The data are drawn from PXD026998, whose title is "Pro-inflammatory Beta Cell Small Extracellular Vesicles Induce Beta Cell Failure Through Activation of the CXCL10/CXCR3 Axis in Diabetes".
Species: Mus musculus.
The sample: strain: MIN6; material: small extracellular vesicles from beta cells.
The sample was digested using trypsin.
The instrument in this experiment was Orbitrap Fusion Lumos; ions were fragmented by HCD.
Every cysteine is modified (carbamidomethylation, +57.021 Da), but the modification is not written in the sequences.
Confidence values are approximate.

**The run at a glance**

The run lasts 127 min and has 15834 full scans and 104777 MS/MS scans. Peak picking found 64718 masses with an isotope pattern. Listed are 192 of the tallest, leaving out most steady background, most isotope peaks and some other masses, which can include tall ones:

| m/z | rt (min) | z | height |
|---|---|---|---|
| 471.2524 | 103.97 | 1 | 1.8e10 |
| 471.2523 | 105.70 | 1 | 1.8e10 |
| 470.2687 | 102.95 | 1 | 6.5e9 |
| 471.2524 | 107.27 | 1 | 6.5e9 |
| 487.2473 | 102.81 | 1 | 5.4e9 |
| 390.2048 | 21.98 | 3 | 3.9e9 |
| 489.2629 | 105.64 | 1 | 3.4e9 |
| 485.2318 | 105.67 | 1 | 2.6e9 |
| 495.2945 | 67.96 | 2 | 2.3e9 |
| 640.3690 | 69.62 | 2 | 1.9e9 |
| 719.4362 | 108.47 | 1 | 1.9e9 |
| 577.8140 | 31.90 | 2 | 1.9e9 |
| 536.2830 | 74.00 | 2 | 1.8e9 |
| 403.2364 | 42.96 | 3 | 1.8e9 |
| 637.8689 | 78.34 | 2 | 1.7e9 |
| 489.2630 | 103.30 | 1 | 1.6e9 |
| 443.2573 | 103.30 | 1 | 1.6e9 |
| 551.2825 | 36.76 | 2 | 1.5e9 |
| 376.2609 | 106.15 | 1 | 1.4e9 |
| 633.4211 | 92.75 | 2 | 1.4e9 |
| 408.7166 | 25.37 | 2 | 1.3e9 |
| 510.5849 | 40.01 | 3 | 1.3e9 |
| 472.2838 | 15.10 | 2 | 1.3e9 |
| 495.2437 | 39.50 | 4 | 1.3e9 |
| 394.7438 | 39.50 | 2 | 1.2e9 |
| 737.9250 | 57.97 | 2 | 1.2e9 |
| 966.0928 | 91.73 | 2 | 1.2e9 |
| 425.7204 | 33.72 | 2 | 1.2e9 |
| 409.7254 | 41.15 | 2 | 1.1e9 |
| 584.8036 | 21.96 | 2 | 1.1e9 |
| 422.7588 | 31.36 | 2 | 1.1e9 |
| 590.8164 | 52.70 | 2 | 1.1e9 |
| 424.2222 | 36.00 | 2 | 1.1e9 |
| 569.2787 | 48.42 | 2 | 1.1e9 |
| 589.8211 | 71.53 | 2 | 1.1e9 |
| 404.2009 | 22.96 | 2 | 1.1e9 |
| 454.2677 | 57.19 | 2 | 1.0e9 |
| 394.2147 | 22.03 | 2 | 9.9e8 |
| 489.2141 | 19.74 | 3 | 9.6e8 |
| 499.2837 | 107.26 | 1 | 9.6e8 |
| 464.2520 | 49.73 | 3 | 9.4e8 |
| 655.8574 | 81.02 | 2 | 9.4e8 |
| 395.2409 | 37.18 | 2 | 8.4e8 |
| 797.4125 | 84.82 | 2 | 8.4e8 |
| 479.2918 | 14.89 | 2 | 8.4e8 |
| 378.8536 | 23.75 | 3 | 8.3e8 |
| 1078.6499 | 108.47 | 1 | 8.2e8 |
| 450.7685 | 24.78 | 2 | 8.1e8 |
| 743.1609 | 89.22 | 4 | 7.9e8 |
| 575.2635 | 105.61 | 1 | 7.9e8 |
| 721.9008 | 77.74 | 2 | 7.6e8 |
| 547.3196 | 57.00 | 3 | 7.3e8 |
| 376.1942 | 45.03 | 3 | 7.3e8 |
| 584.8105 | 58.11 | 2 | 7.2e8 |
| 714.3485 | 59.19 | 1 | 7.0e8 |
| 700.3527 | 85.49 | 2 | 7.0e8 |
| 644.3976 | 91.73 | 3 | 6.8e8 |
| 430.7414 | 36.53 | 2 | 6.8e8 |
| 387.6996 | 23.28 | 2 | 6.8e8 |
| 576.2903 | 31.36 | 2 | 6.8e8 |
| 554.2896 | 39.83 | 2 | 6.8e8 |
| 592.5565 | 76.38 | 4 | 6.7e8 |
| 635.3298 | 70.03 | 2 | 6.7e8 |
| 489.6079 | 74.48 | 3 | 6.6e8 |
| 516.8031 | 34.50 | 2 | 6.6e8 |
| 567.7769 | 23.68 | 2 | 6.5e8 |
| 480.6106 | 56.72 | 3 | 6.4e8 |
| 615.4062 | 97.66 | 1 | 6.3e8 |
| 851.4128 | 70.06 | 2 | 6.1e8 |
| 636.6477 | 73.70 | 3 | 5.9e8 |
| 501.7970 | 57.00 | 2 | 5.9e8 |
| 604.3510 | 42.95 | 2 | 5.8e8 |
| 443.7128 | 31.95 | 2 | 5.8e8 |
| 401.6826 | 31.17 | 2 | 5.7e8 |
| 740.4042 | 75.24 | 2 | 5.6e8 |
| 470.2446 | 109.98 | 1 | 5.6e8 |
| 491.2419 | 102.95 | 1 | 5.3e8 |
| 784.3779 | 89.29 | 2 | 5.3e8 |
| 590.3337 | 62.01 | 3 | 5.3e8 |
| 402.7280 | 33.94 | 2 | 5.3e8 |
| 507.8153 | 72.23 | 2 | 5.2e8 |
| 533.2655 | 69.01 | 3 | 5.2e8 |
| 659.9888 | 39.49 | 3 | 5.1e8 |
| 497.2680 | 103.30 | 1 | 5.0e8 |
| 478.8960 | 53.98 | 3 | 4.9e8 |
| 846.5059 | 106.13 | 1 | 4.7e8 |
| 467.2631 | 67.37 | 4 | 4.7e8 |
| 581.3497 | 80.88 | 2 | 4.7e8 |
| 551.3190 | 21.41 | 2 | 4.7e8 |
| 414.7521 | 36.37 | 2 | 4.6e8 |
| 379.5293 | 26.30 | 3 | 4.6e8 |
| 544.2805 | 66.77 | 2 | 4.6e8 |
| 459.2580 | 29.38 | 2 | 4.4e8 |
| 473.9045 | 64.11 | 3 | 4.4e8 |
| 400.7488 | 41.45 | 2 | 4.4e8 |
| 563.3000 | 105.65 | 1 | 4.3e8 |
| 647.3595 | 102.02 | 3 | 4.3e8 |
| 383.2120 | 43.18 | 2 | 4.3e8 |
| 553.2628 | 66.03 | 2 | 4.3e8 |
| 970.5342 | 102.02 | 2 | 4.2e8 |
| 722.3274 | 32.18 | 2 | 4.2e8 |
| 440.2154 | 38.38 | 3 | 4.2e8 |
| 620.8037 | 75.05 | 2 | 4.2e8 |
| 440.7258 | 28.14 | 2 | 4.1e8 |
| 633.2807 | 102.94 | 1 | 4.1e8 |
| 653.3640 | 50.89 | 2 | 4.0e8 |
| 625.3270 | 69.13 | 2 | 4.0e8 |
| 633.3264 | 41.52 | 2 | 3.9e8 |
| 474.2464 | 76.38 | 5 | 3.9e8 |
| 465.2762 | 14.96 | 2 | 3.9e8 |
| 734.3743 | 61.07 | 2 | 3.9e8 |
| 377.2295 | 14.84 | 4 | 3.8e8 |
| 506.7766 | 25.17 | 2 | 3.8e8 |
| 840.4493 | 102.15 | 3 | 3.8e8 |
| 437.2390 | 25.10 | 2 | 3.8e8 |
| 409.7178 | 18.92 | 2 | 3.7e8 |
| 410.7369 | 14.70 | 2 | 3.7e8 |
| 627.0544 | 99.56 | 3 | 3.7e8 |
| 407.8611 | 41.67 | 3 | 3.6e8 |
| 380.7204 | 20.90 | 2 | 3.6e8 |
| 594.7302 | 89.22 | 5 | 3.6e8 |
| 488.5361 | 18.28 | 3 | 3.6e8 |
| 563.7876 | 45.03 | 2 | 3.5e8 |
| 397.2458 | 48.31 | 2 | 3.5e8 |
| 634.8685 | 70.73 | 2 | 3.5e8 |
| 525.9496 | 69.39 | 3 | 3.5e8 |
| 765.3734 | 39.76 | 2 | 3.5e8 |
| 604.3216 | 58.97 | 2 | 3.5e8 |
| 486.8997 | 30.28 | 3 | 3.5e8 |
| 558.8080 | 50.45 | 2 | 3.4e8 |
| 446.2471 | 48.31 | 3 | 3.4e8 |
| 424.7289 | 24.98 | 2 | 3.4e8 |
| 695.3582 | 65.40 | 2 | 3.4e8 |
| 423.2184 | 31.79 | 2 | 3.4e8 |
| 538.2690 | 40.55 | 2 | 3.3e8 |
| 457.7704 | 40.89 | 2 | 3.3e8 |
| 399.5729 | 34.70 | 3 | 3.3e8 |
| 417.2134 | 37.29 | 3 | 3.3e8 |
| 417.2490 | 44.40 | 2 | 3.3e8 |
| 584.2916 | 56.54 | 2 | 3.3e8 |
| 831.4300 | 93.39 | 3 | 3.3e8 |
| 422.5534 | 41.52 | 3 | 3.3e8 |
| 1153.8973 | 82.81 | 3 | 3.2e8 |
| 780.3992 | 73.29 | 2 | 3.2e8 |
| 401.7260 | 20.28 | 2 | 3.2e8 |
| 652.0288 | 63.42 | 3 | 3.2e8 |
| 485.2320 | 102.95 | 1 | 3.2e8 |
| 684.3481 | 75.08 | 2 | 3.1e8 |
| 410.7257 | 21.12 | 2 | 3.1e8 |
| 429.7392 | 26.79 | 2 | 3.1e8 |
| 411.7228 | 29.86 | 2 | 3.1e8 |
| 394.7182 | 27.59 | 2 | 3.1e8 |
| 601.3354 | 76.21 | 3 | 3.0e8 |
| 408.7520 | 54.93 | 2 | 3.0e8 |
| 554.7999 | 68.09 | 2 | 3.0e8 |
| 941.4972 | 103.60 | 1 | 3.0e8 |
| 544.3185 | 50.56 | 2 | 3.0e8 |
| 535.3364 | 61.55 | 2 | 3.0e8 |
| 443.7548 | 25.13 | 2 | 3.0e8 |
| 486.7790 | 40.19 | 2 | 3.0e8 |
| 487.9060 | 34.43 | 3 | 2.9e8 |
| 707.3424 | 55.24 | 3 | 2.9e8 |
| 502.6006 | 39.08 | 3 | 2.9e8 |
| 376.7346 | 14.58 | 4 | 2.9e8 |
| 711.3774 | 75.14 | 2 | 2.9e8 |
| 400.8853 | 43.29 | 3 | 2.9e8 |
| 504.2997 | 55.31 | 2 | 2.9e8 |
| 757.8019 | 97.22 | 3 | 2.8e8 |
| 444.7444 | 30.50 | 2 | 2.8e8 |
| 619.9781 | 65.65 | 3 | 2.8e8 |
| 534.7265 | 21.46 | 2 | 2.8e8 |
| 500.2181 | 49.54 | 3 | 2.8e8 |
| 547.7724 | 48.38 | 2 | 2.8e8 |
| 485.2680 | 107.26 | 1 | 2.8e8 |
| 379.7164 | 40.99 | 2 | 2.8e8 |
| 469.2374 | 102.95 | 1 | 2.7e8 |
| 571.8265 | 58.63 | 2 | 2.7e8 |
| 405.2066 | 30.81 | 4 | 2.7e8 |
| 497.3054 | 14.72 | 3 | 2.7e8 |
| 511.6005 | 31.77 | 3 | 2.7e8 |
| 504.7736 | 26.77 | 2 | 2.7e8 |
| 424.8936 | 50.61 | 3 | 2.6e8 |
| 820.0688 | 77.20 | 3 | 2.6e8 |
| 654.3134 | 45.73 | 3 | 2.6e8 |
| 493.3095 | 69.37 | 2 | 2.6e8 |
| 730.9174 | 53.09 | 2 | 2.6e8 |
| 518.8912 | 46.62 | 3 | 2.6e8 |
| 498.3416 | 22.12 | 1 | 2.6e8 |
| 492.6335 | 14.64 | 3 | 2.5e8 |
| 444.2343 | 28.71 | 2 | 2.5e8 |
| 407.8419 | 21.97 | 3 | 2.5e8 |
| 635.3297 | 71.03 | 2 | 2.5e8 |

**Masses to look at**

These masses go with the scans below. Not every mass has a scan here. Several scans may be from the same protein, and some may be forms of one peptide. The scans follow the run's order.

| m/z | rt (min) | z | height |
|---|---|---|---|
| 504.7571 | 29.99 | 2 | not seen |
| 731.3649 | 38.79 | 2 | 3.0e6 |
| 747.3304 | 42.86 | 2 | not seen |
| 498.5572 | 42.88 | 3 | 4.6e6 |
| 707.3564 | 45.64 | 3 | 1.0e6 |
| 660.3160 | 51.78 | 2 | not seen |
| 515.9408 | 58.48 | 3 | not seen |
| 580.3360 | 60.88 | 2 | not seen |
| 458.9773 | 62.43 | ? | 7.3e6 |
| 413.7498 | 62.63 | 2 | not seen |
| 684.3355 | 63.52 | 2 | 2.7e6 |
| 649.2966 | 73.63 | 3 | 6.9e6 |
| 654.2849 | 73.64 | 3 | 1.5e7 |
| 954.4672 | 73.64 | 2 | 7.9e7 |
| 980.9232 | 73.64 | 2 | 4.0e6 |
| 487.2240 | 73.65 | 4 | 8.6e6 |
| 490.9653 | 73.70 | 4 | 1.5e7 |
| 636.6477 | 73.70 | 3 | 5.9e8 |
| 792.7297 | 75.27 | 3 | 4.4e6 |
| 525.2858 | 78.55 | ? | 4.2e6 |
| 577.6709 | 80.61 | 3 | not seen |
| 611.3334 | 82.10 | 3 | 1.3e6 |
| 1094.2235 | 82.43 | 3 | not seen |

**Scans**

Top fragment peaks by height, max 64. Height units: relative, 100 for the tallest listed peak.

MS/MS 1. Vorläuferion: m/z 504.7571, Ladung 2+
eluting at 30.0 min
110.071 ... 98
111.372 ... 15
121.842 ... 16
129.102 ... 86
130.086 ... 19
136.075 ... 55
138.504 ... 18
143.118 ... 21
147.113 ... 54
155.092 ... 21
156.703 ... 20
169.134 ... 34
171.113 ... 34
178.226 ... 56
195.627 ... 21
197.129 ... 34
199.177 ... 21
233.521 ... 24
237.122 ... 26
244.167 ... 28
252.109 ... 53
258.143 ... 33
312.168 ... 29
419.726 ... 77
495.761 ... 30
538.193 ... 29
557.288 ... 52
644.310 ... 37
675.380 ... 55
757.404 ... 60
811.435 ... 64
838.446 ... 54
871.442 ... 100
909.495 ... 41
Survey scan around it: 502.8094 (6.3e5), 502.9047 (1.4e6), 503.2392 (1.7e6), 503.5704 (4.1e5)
Proposed peptides:
  HNLSPMPGR (fairly high)
What each peak is:
110.07 → imm(H)
252.11 → b(2)
312.17 → y(3)-NH3
557.29 → y(5)
757.40 → y(7)
871.44 → y(8)

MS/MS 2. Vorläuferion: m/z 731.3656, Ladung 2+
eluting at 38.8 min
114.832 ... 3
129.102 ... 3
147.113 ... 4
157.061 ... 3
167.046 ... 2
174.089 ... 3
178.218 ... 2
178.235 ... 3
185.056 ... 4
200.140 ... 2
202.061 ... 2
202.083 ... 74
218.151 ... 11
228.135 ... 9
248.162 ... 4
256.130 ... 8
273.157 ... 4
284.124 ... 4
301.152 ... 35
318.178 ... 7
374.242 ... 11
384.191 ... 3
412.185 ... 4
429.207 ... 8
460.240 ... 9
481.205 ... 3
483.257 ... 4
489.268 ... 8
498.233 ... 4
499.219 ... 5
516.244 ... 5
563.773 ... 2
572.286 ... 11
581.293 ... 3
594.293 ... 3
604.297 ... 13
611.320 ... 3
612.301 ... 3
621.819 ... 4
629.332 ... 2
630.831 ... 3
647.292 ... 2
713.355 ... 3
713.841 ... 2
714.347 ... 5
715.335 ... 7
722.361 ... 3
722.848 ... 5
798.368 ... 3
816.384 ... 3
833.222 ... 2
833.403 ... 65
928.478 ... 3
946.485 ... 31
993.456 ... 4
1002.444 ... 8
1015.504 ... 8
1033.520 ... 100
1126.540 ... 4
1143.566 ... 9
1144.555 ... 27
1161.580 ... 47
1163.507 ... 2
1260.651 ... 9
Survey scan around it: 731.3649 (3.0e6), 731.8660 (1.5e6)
Proposed peptides:
  SNVQSLTQDDGVAK (high)
What each peak is:
129.10 → y(1)-H2O
147.11 → y(1)
174.09 → a(2)
185.06 → b(2)-NH3
200.14 → y(2)-H2O
202.08 → b(2)
218.15 → y(2)
228.14 → internal-VQ
273.16 → a(3)
284.12 → b(3)-NH3
301.15 → b(3)
374.24 → y(4)
412.19 → b(4)-NH3
429.21 → b(4)
489.27 → y(5)
498.23 → b(5)-H2O
499.22 → b(5)-NH3
516.24 → b(5)
572.29 → y(11)-H2O++
581.29 → y(11)++
604.30 → y(6)
611.32 → b(6)-H2O
612.30 → b(6)-NH3
621.82 → y(12)-H2O++
629.33 → b(6)
630.83 → y(12)++
713.36 → b(7)-NH3
714.35 → y(7)-H2O
715.34 → y(7)-NH3
722.36 → p-H2O++
722.85 → p-NH3++
816.38 → y(8)-NH3
833.40 → y(8)
928.48 → y(9)-H2O
946.49 → y(9)
1015.50 → y(10)-H2O
1033.52 → y(10)
1143.57 → y(11)-H2O
1144.56 → y(11)-NH3
1161.58 → y(11)
1260.65 → y(12)

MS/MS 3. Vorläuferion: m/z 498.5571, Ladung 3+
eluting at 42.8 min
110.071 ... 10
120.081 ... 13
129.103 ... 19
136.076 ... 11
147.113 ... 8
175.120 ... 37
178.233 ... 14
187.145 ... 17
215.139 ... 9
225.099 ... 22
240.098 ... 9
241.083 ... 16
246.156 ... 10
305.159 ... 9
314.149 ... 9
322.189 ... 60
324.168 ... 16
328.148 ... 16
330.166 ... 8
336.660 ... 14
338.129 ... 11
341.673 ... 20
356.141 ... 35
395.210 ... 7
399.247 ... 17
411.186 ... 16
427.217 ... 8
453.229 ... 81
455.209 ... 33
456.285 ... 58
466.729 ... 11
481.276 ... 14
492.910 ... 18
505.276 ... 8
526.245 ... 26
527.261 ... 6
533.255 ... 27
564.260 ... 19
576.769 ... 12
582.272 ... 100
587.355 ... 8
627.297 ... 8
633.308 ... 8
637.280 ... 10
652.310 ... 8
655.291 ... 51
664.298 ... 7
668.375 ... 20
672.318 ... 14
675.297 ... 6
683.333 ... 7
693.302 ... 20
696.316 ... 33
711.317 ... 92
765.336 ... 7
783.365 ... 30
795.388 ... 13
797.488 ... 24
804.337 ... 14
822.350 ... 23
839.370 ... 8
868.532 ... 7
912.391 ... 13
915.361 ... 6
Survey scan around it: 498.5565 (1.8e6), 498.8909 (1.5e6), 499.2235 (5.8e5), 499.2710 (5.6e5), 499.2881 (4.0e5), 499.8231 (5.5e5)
Proposed peptides:
  MSHVAEQEEMFR (high)
What each peak is:
110.07 → imm(H)
120.08 → imm(F)
175.12 → y(1)
225.10 → internal-SH
305.16 → y(2)-NH3
322.19 → y(2)
324.17 → internal-SHV
328.15 → b(6)++
338.13 → b(3)-H2O
356.14 → b(3)
411.19 → y(6)-H2O++
427.22 → a(4)
453.23 → y(3)
455.21 → b(4)
526.25 → b(5)
564.26 → y(4)-H2O
582.27 → y(4)
627.30 → a(6)
637.28 → b(6)-H2O
655.29 → b(6)
693.30 → y(5)-H2O
711.32 → y(5)
765.34 → b(7)-H2O
822.35 → y(6)-NH3
839.37 → y(6)
912.39 → b(8)

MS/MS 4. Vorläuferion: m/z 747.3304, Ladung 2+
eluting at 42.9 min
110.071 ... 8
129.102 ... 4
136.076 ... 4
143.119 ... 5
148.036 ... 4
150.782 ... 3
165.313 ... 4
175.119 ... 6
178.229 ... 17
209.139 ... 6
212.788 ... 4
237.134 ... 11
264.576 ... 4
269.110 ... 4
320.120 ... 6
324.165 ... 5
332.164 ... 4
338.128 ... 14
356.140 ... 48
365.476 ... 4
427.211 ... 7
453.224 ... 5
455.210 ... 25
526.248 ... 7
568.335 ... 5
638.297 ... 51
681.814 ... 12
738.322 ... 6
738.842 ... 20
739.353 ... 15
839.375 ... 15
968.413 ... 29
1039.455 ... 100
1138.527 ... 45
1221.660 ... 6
The same neutral mass as scan 3, at another charge and at about the same time. Recurring here: that scan's b(3), b(4), b(5), y(1), y(3) and y(6).
Proposed peptides:
  MSHVAEQEEMFR (high)
What each peak is:
110.07 → imm(H)
175.12 → y(1)
209.14 → internal-HV-CO
237.13 → internal-HV
338.13 → b(3)-H2O
356.14 → b(3)
427.21 → a(4)
453.22 → y(3)
455.21 → b(4)
526.25 → b(5)
638.30 → y(10)++
681.81 → y(11)++
738.32 → p-H2O++
839.38 → y(6)
968.41 → y(7)
1039.46 → y(8)
1138.53 → y(9)

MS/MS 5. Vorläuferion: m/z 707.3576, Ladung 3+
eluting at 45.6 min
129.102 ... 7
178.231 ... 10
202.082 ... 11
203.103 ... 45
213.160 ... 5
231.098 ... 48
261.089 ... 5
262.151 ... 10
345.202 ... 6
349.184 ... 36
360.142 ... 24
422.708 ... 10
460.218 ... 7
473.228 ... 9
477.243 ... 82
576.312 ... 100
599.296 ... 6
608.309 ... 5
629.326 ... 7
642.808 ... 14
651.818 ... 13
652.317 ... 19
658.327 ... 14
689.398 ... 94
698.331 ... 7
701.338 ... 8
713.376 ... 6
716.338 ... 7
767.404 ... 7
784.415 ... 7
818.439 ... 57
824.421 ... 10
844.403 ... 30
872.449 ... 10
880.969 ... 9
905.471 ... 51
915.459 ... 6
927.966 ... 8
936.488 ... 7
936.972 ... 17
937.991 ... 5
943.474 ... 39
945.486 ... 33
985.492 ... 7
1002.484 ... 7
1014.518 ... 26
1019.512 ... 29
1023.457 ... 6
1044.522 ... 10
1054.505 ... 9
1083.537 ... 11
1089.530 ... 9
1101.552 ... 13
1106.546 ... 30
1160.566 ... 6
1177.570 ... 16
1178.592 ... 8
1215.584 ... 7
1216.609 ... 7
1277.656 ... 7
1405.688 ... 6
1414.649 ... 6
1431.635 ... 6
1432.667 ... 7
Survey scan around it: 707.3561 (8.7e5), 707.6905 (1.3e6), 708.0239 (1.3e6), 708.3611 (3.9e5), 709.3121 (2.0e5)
Proposed peptides:
  TEELNKEVASNSELVQSSR (high)
What each peak is:
202.08 → internal-SN
203.10 → a(2)
213.16 → internal-LV
231.10 → b(2)
262.15 → y(2)
345.20 → y(6)++
349.18 → y(3)
360.14 → b(3)
422.71 → b(7)++
460.22 → y(4)-NH3
473.23 → b(4)
477.24 → y(4)
576.31 → y(5)
599.30 → b(11)-H2O++
642.81 → b(12)-H2O++
651.82 → b(12)++
652.32 → b(12)++ 13C
689.40 → y(6)
698.33 → b(6)-NH3
716.34 → b(13)++
767.40 → y(14)++
818.44 → y(7)
824.42 → y(15)++
844.40 → b(7)
872.45 → y(16)-NH3++
880.97 → y(16)++
905.47 → y(8)
936.49 → y(17)-H2O++
936.97 → y(17)-NH3++
943.47 → b(8)
945.49 → y(17)++
1002.48 → y(9)-NH3
1014.52 → b(9)
1019.51 → y(9)
1083.54 → b(10)-H2O
1089.53 → y(10)-NH3
1101.55 → b(10)
1106.55 → y(10)
1160.57 → y(11)-NH3
1177.57 → y(11)
1215.58 → b(11)
1405.69 → y(13)
1414.65 → b(13)-NH3

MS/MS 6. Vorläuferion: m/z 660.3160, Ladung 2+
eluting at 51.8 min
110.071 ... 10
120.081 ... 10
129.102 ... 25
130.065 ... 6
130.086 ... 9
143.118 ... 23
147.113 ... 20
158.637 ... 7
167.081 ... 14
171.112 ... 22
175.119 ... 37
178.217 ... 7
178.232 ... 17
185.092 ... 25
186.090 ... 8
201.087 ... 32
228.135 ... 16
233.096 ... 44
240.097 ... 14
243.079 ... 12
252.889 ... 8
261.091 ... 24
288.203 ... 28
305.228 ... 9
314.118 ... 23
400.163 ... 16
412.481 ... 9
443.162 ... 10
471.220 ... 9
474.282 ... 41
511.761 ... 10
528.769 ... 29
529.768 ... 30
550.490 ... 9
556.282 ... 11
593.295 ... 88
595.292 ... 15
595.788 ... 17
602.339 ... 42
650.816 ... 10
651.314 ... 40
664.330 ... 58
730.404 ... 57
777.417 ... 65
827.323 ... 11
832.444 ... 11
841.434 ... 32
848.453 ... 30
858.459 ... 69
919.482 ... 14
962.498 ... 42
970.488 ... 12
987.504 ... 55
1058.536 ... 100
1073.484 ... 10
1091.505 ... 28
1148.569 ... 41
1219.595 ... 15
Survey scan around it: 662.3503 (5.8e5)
Proposed peptides:
  EMAEQQQWLR isolated at M+1 (high)
What each peak is:
175.12 → y(1)
201.09 → internal-AE
233.10 → a(2)
243.08 → b(2)-H2O
261.09 → b(2)
288.20 → y(2)
314.12 → b(3)-H2O
443.16 → b(4)-H2O
474.28 → y(3)
529.77 → y(8)++
595.29 → y(9)++
602.34 → y(4)
650.82 → p-H2O++
651.31 → p-H2O++ 13C
730.40 → y(5)
827.32 → b(7)-H2O
841.43 → y(6)-NH3
858.46 → y(6)
970.49 → y(7)-NH3
987.50 → y(7)
1058.54 → y(8)

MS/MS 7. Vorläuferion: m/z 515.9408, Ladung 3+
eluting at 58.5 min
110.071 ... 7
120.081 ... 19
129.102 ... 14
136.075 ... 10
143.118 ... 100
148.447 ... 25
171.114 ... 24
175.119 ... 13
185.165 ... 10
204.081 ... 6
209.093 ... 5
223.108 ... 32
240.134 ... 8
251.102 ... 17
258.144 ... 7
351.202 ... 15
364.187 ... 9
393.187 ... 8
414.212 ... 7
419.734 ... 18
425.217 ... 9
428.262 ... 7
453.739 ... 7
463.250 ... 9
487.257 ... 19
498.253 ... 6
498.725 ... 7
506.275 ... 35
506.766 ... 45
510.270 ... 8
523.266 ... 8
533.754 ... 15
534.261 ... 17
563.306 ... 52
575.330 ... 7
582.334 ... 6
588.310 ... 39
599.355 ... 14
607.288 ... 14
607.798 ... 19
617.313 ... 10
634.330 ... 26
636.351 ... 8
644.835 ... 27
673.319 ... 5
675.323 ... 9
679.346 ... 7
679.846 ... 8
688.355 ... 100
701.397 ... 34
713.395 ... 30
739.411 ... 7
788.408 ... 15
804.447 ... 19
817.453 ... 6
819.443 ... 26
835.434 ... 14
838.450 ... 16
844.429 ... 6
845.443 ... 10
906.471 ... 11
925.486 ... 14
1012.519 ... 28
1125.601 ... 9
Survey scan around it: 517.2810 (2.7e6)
Proposed peptides:
  GLSYLSSHIANVER (high)
What each peak is:
110.07 → imm(H)
136.08 → imm(Y)
143.12 → a(2)
171.11 → b(2)
175.12 → y(1)
223.11 → internal-SY-CO
240.13 → b(3)-H2O
251.10 → internal-SY
258.14 → b(3)
351.20 → y(6)++
364.19 → internal-LSY
414.21 → b(8)-H2O++
419.73 → y(7)++
425.22 → internal-LSSH
463.25 → y(8)++
498.25 → y(9)-NH3++
506.28 → b(10)-H2O++
506.77 → y(9)++
510.27 → p-NH3+++
563.31 → y(10)++
588.31 → y(5)
644.84 → y(11)++
679.35 → y(12)-H2O++
679.85 → y(12)-NH3++
688.36 → y(12)++
701.40 → y(6)
838.45 → y(7)
925.49 → y(8)
1012.52 → y(9)
1125.60 → y(10)

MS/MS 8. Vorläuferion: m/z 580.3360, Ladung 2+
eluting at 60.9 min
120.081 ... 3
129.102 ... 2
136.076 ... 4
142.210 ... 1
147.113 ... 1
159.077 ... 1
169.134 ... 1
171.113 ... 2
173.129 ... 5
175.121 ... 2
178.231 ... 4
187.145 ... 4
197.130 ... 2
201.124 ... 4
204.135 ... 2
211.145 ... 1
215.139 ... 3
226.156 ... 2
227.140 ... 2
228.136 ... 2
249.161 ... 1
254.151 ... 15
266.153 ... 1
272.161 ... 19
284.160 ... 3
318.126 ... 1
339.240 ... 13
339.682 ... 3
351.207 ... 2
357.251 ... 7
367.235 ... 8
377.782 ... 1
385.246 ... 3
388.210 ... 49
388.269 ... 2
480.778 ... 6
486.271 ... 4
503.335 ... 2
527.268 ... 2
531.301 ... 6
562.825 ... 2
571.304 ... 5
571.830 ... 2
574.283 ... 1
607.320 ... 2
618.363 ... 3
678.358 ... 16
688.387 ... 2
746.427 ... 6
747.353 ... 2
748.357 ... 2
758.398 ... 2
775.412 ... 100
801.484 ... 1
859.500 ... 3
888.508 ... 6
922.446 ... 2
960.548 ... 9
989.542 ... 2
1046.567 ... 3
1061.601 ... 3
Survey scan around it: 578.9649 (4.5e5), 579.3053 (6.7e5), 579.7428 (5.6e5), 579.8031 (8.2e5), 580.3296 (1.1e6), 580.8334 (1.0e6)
Proposed peptides:
  ALSLPETLTSK (very low)
What each peak is:
129.10 → y(1)-H2O
147.11 → y(1)
173.13 → internal-LS-CO
187.15 → internal-TL-CO
201.12 → internal-LS
211.15 → internal-LP
215.14 → internal-TL
254.15 → b(3)-H2O
272.16 → b(3)
339.68 → y(6)++
357.25 → a(4)
367.24 → b(4)-H2O
385.25 → b(4)
388.21 → y(7)++
571.83 → p-NH3++
678.36 → y(6)
758.40 → y(7)-NH3
775.41 → y(7)
888.51 → y(8)

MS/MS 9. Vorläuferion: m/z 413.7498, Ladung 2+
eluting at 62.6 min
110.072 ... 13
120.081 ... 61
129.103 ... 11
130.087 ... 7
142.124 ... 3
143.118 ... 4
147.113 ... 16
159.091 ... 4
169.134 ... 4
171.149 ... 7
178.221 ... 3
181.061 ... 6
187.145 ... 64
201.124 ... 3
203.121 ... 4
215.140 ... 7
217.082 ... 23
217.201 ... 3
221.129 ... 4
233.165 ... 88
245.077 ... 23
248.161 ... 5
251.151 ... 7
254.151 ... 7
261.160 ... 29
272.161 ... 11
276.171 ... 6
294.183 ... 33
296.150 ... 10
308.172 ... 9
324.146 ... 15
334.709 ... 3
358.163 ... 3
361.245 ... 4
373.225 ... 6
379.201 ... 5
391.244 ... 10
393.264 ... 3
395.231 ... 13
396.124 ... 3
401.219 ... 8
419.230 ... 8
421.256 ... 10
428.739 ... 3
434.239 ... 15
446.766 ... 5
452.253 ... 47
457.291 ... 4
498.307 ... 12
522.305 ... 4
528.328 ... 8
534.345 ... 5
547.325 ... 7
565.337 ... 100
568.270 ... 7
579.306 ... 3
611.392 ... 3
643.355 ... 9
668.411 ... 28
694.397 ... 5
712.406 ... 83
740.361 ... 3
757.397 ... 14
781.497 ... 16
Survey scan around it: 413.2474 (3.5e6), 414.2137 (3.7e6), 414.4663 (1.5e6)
Proposed peptides: none found
Part of the spectrum fits: HWPFMVVNDAGRPK (4+), giving y(1) 147.11, b(2) 324.15, y(4) 457.29, y(5) 528.33, b(4) 568.27, y(6) 643.36, y(7) 757.40

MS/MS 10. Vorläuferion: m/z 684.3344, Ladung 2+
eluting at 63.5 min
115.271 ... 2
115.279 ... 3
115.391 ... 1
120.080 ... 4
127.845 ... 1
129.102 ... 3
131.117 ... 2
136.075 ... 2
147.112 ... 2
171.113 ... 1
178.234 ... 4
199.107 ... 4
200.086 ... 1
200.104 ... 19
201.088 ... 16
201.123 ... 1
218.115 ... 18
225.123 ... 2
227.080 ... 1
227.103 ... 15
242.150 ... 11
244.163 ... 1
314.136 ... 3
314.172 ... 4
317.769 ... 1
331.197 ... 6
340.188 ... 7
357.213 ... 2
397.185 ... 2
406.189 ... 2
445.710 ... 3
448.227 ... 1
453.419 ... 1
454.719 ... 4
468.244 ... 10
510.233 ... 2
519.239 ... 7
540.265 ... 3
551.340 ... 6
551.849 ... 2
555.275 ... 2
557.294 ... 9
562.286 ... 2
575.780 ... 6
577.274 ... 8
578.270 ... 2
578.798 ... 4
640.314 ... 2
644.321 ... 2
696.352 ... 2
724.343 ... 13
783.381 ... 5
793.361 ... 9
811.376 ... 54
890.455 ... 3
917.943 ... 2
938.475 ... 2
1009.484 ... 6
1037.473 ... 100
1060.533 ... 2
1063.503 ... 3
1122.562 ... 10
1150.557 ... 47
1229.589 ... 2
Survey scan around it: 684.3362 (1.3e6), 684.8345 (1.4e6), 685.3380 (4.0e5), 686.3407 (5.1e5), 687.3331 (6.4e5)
Proposed peptides:
  RFGSEFSPELQA (high)
What each peak is:
120.08 → imm(F)
199.11 → internal-PE-CO
200.10 → y(2)-H2O
201.09 → y(2)-NH3
218.12 → y(2)
227.10 → internal-PE
242.15 → internal-LQ
314.14 → internal-SPE
314.17 → y(3)-NH3
331.20 → y(3)
340.19 → internal-PEL
397.19 → b(7)-H2O++
406.19 → b(7)++
445.71 → b(8)-H2O++
448.23 → b(4)
454.72 → b(8)++
468.24 → internal-PELQ
510.23 → b(9)-H2O++
519.24 → b(9)++
540.27 → y(5)-NH3
557.29 → y(5)
575.78 → b(10)++
577.27 → b(5)
644.32 → y(6)
696.35 → a(6)
724.34 → b(6)
783.38 → a(7)
793.36 → b(7)-H2O
811.38 → b(7)
1037.47 → b(9)
1122.56 → a(10)
1150.56 → b(10)

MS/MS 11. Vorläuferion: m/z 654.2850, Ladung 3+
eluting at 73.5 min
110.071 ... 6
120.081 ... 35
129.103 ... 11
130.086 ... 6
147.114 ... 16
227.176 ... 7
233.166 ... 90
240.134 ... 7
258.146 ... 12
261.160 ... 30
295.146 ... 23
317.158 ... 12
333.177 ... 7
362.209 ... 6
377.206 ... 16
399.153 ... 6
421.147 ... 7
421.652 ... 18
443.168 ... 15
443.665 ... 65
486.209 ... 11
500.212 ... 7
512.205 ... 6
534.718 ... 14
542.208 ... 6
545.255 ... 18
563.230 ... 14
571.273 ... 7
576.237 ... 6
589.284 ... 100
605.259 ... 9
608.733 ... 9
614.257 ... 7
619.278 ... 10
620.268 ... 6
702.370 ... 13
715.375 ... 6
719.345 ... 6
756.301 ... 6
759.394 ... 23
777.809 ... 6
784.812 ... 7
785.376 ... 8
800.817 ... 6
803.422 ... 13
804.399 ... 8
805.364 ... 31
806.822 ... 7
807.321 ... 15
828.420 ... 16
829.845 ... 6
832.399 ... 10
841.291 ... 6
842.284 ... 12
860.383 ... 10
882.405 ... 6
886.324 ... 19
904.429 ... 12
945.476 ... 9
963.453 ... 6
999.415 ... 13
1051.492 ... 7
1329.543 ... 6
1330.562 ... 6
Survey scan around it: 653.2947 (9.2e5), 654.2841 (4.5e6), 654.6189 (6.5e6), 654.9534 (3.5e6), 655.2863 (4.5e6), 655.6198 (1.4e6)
Proposed peptides:
  LFTFHADICTLPDTEK, carrying an iron(III) ion in place of three protons (+52.911 Da) at an undetermined site (fairly high)
What each peak is:
110.07 → imm(H)
120.08 → imm(F)
129.10 → y(1)-H2O
130.09 → y(1)-NH3
147.11 → y(1)
233.17 → a(2)
258.15 → y(2)-H2O
261.16 → b(2)
295.15 → y(5)++
362.21 → b(3)
377.21 → y(3)
571.27 → y(5)-H2O
589.28 → y(5)
702.37 → y(6)
803.42 → y(7)
963.45 → y(8)

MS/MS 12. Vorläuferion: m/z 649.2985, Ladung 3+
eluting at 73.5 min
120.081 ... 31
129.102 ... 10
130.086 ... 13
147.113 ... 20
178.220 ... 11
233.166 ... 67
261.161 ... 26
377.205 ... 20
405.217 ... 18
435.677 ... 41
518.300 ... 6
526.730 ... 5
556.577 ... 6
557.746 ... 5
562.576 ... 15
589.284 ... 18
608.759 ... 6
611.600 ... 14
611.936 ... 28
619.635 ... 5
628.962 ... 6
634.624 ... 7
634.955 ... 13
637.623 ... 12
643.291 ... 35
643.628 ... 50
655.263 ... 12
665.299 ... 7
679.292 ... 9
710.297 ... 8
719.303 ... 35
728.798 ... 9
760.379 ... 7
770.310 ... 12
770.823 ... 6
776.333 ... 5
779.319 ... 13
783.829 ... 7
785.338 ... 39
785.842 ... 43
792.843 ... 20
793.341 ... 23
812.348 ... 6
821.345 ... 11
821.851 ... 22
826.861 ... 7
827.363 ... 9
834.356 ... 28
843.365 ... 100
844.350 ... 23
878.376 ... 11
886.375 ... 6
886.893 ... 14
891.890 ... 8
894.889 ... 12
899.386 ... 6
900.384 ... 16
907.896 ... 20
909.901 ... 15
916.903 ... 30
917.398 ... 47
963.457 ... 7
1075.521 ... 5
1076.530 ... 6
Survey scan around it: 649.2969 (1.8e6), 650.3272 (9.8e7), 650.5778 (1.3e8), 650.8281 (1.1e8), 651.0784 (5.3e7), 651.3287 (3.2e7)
Against scan 11, this peptide measures about 14.96 Da lighter. Shared peaks include scan 11's b(2), y(1), y(3), y(5) and y(8).
Proposed peptides:
  LFTFHADICTLPDTEK and a potassium ion in place of a proton (+37.956 Da), position not fixed by the fragments (fairly high)
What each peak is:
120.08 → imm(F)
129.10 → y(1)-H2O
130.09 → y(1)-NH3
147.11 → y(1)
233.17 → a(2)
261.16 → b(2)
377.21 → y(3)
435.68 → b(7)++
589.28 → y(5)
611.60 → y(15)+++
611.94 → y(15)+++ 13C
643.29 → p-H2O+++
643.63 → p-NH3+++
679.29 → b(11)++
710.30 → y(12)-H2O++
719.30 → y(12)++
776.33 → b(13)-H2O++
783.83 → y(13)-H2O++
785.34 → b(13)++
785.84 → b(13)++ 13C
792.84 → y(13)++
793.34 → y(13)++ 13C
826.86 → b(14)-H2O++
827.36 → b(14)-H2O++ 13C
834.36 → y(14)-H2O++
843.37 → y(14)++
900.38 → b(15)++
907.90 → y(15)-H2O++
916.90 → y(15)++
917.40 → y(15)++ 13C
963.46 → y(8)
1076.53 → y(9)

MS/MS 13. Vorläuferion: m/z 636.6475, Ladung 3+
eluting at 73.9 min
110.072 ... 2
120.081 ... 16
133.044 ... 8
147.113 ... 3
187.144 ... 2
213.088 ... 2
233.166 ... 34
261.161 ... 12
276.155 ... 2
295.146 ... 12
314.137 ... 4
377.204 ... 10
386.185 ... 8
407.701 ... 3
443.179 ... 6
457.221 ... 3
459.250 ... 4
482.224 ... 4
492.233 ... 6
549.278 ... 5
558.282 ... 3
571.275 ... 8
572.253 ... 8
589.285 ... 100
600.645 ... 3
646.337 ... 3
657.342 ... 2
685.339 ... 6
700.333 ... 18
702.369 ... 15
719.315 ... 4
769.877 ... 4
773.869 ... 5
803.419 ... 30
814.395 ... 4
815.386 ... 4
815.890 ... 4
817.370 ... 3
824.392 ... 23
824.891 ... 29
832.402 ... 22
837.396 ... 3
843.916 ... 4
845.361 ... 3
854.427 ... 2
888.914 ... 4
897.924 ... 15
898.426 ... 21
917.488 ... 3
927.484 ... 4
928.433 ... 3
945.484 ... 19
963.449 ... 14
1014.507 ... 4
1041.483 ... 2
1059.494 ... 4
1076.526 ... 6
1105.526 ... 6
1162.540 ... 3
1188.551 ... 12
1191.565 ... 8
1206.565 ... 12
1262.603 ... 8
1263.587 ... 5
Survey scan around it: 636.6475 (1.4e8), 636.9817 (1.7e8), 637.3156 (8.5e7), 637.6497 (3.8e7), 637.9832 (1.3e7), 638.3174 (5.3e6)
Against scan 12, this peptide measures about 37.95 Da lighter. The peaks in common include that scan's b(2), y(1), y(3), y(5), y(8) and y(9). Moved by the same mass, divided by the ion's charge: that scan's y(12)++ to 700.33, y(13)++ to 773.87, y(14)++ to 824.39, y(15)++ to 897.92.
Proposed peptides:
  LFTFHADICTLPDTEK (high)
What each peak is:
110.07 → imm(H)
120.08 → imm(F)
133.04 → imm(C(cam))
147.11 → y(1)
213.09 → internal-PD
233.17 → a(2)
261.16 → b(2)
276.16 → y(2)
295.15 → y(5)++
314.14 → internal-PDT
377.20 → y(3)
386.19 → internal-TFH
407.70 → b(7)-H2O++
443.18 → internal-PDTE
457.22 → internal-TFHA
482.22 → y(8)++
492.23 → y(4)
571.28 → y(5)-H2O
572.25 → y(5)-NH3
589.29 → y(5)
646.34 → b(5)
685.34 → y(6)-NH3
700.33 → y(12)++
702.37 → y(6)
773.87 → y(13)++
803.42 → y(7)
814.40 → b(7)-H2O
815.39 → y(14)-H2O++
815.89 → y(14)-H2O++ 13C
824.39 → y(14)++
824.89 → y(14)++ 13C
832.40 → b(7)
888.91 → y(15)-H2O++
897.92 → y(15)++
898.43 → y(15)++ 13C
917.49 → a(8)
927.48 → b(8)-H2O
945.48 → b(8)
963.45 → y(8)
1059.49 → y(9)-NH3
1076.53 → y(9)
1105.53 → b(9)
1188.55 → b(10)-H2O
1191.57 → y(10)
1206.57 → b(10)
1262.60 → y(11)

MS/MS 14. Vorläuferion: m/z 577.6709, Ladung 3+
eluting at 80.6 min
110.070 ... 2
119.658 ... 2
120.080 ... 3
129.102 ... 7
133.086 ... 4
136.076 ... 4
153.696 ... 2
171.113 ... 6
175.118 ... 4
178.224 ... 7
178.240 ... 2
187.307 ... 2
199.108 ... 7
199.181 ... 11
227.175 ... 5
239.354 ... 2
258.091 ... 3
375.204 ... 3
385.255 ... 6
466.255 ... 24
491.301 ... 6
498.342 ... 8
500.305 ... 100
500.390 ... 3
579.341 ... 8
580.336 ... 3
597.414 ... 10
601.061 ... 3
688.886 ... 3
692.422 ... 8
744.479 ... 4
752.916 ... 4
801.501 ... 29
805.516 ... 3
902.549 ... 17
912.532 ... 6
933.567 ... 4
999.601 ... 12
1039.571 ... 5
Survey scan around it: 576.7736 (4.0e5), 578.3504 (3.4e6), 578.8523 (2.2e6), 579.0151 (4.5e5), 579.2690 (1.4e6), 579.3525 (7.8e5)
Proposed peptides:
  LLQDTVQQLLLPHGR (high)
What each peak is:
110.07 → imm(H)
175.12 → y(1)
199.18 → a(2)
227.18 → b(2)
466.26 → y(4)
579.34 → y(5)
688.89 → y(12)++
692.42 → y(6)
752.92 → y(13)++
805.52 → y(7)
933.57 → y(8)
1039.57 → b(9)

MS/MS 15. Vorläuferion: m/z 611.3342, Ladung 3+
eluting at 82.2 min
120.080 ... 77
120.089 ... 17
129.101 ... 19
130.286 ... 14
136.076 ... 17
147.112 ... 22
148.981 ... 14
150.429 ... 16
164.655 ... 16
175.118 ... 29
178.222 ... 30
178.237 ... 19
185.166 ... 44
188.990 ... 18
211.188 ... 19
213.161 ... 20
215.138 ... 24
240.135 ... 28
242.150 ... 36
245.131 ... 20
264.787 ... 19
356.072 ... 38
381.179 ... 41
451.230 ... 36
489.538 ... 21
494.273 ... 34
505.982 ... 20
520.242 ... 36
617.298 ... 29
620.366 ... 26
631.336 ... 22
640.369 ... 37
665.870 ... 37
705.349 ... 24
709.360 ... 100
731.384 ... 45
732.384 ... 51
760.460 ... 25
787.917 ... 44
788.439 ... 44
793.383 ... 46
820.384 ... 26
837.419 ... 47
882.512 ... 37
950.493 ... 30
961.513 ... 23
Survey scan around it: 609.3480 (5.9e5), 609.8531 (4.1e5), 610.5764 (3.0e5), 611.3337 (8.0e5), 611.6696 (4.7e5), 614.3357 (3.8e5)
Proposed peptides:
  VLQGLEIELQSQLSM(+15.99)K (high)
What each peak is:
129.10 → y(1)-H2O
147.11 → y(1)
185.17 → a(2)
213.16 → b(2)
381.18 → y(3)
494.27 → y(4)
640.37 → b(6)
709.36 → y(6)
820.38 → y(7)-NH3
837.42 → y(7)
950.49 → y(8)

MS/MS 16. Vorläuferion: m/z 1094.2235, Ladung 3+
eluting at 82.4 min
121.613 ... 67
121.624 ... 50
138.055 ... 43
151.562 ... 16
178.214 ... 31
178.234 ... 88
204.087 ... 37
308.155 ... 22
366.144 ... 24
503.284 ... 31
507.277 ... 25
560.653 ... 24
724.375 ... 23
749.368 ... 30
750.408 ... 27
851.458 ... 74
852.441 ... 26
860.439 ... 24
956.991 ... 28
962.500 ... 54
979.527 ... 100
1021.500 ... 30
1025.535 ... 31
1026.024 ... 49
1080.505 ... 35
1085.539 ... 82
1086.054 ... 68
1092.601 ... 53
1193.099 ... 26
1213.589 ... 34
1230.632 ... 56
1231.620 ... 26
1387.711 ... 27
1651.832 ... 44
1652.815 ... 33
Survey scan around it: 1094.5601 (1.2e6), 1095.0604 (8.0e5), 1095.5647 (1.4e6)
Proposed peptides:
  QHLQPGAQLEQPTSISEDDLIQTSFQQLK isolated at M+1 (fairly high)
What each peak is:
507.28 → b(4)
749.37 → b(14)-H2O++
750.41 → y(6)
851.46 → y(7)
860.44 → b(8)
962.50 → y(8)-NH3
979.53 → y(8)
1025.54 → y(18)++
1085.54 → b(10)-NH3
1092.60 → y(9)
1213.59 → b(11)-NH3
1230.63 → b(11)
1651.83 → y(14)

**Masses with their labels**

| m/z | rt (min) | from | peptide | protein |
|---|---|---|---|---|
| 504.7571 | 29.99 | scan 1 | HNLSPMPGR | Tep1 |
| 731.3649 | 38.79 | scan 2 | SNVQSLTQDDGVAK | - |
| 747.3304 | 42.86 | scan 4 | MSHVAEQEEMFR | - |
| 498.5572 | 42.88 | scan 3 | MSHVAEQEEMFR | - |
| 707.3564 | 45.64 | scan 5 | TEELNKEVASNSELVQSSR | KRT16 of Homo sapiens (or a close relative), a contaminant |
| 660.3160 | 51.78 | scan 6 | EMAEQQQWLR isolated at M+1 | Angptl8 |
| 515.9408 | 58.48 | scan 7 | GLSYLSSHIANVER | - |
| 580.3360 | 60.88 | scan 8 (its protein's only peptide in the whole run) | ALSLPETLTSK (only a guess) | Unc79, if the peptide is right (rests on one peptide) |
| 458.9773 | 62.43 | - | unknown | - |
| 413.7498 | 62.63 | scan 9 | unknown | - |
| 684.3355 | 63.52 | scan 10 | RFGSEFSPELQA | - |
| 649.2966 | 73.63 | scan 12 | LFTFHADICTLPDTEK plus a potassium ion in place of a proton (+37.956 Da), site not determined | - |
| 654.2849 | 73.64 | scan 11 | LFTFHADICTLPDTEK, carrying an iron(III) ion in place of three protons (+52.911 Da) at an undetermined site | - |
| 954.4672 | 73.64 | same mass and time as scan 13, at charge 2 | LFTFHADICTLPDTEK | - |
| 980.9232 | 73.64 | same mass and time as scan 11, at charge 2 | LFTFHADICTLPDTEK + an iron(III) ion in place of three protons (+52.911 Da) (site open) | - |
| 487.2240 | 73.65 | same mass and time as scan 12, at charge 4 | LFTFHADICTLPDTEK plus a potassium ion in place of a proton (+37.956 Da), site not determined | - |
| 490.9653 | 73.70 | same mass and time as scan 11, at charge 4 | LFTFHADICTLPDTEK with an iron(III) ion in place of three protons (+52.911 Da); the site is not settled | - |
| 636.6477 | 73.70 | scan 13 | LFTFHADICTLPDTEK | - |
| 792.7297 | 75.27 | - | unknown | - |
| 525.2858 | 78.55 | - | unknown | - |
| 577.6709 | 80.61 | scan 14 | LLQDTVQQLLLPHGR | Tep1 |
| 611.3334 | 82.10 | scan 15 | VLQGLEIELQSQLSM(+15.99)K | KRT16 of Homo sapiens (or a close relative), a contaminant |
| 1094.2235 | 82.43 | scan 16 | QHLQPGAQLEQPTSISEDDLIQTSFQQLK isolated at M+1 | Tep1 |

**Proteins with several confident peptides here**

- Scans 1, 14 and 16: 3 peptides of Telomerase protein component 1 (Tep1, P97499). These scans cover residues 678-686, 1119-1147 and 1157-1171 of its 2629 residues.
- Scans 5 and 15: 2 peptides of Keratin, type I cytoskeletal 16 (KRT16, P08779, Homo sapiens), a common contaminant. These scans cover residues 312-330 and 339-354 of its 473 residues.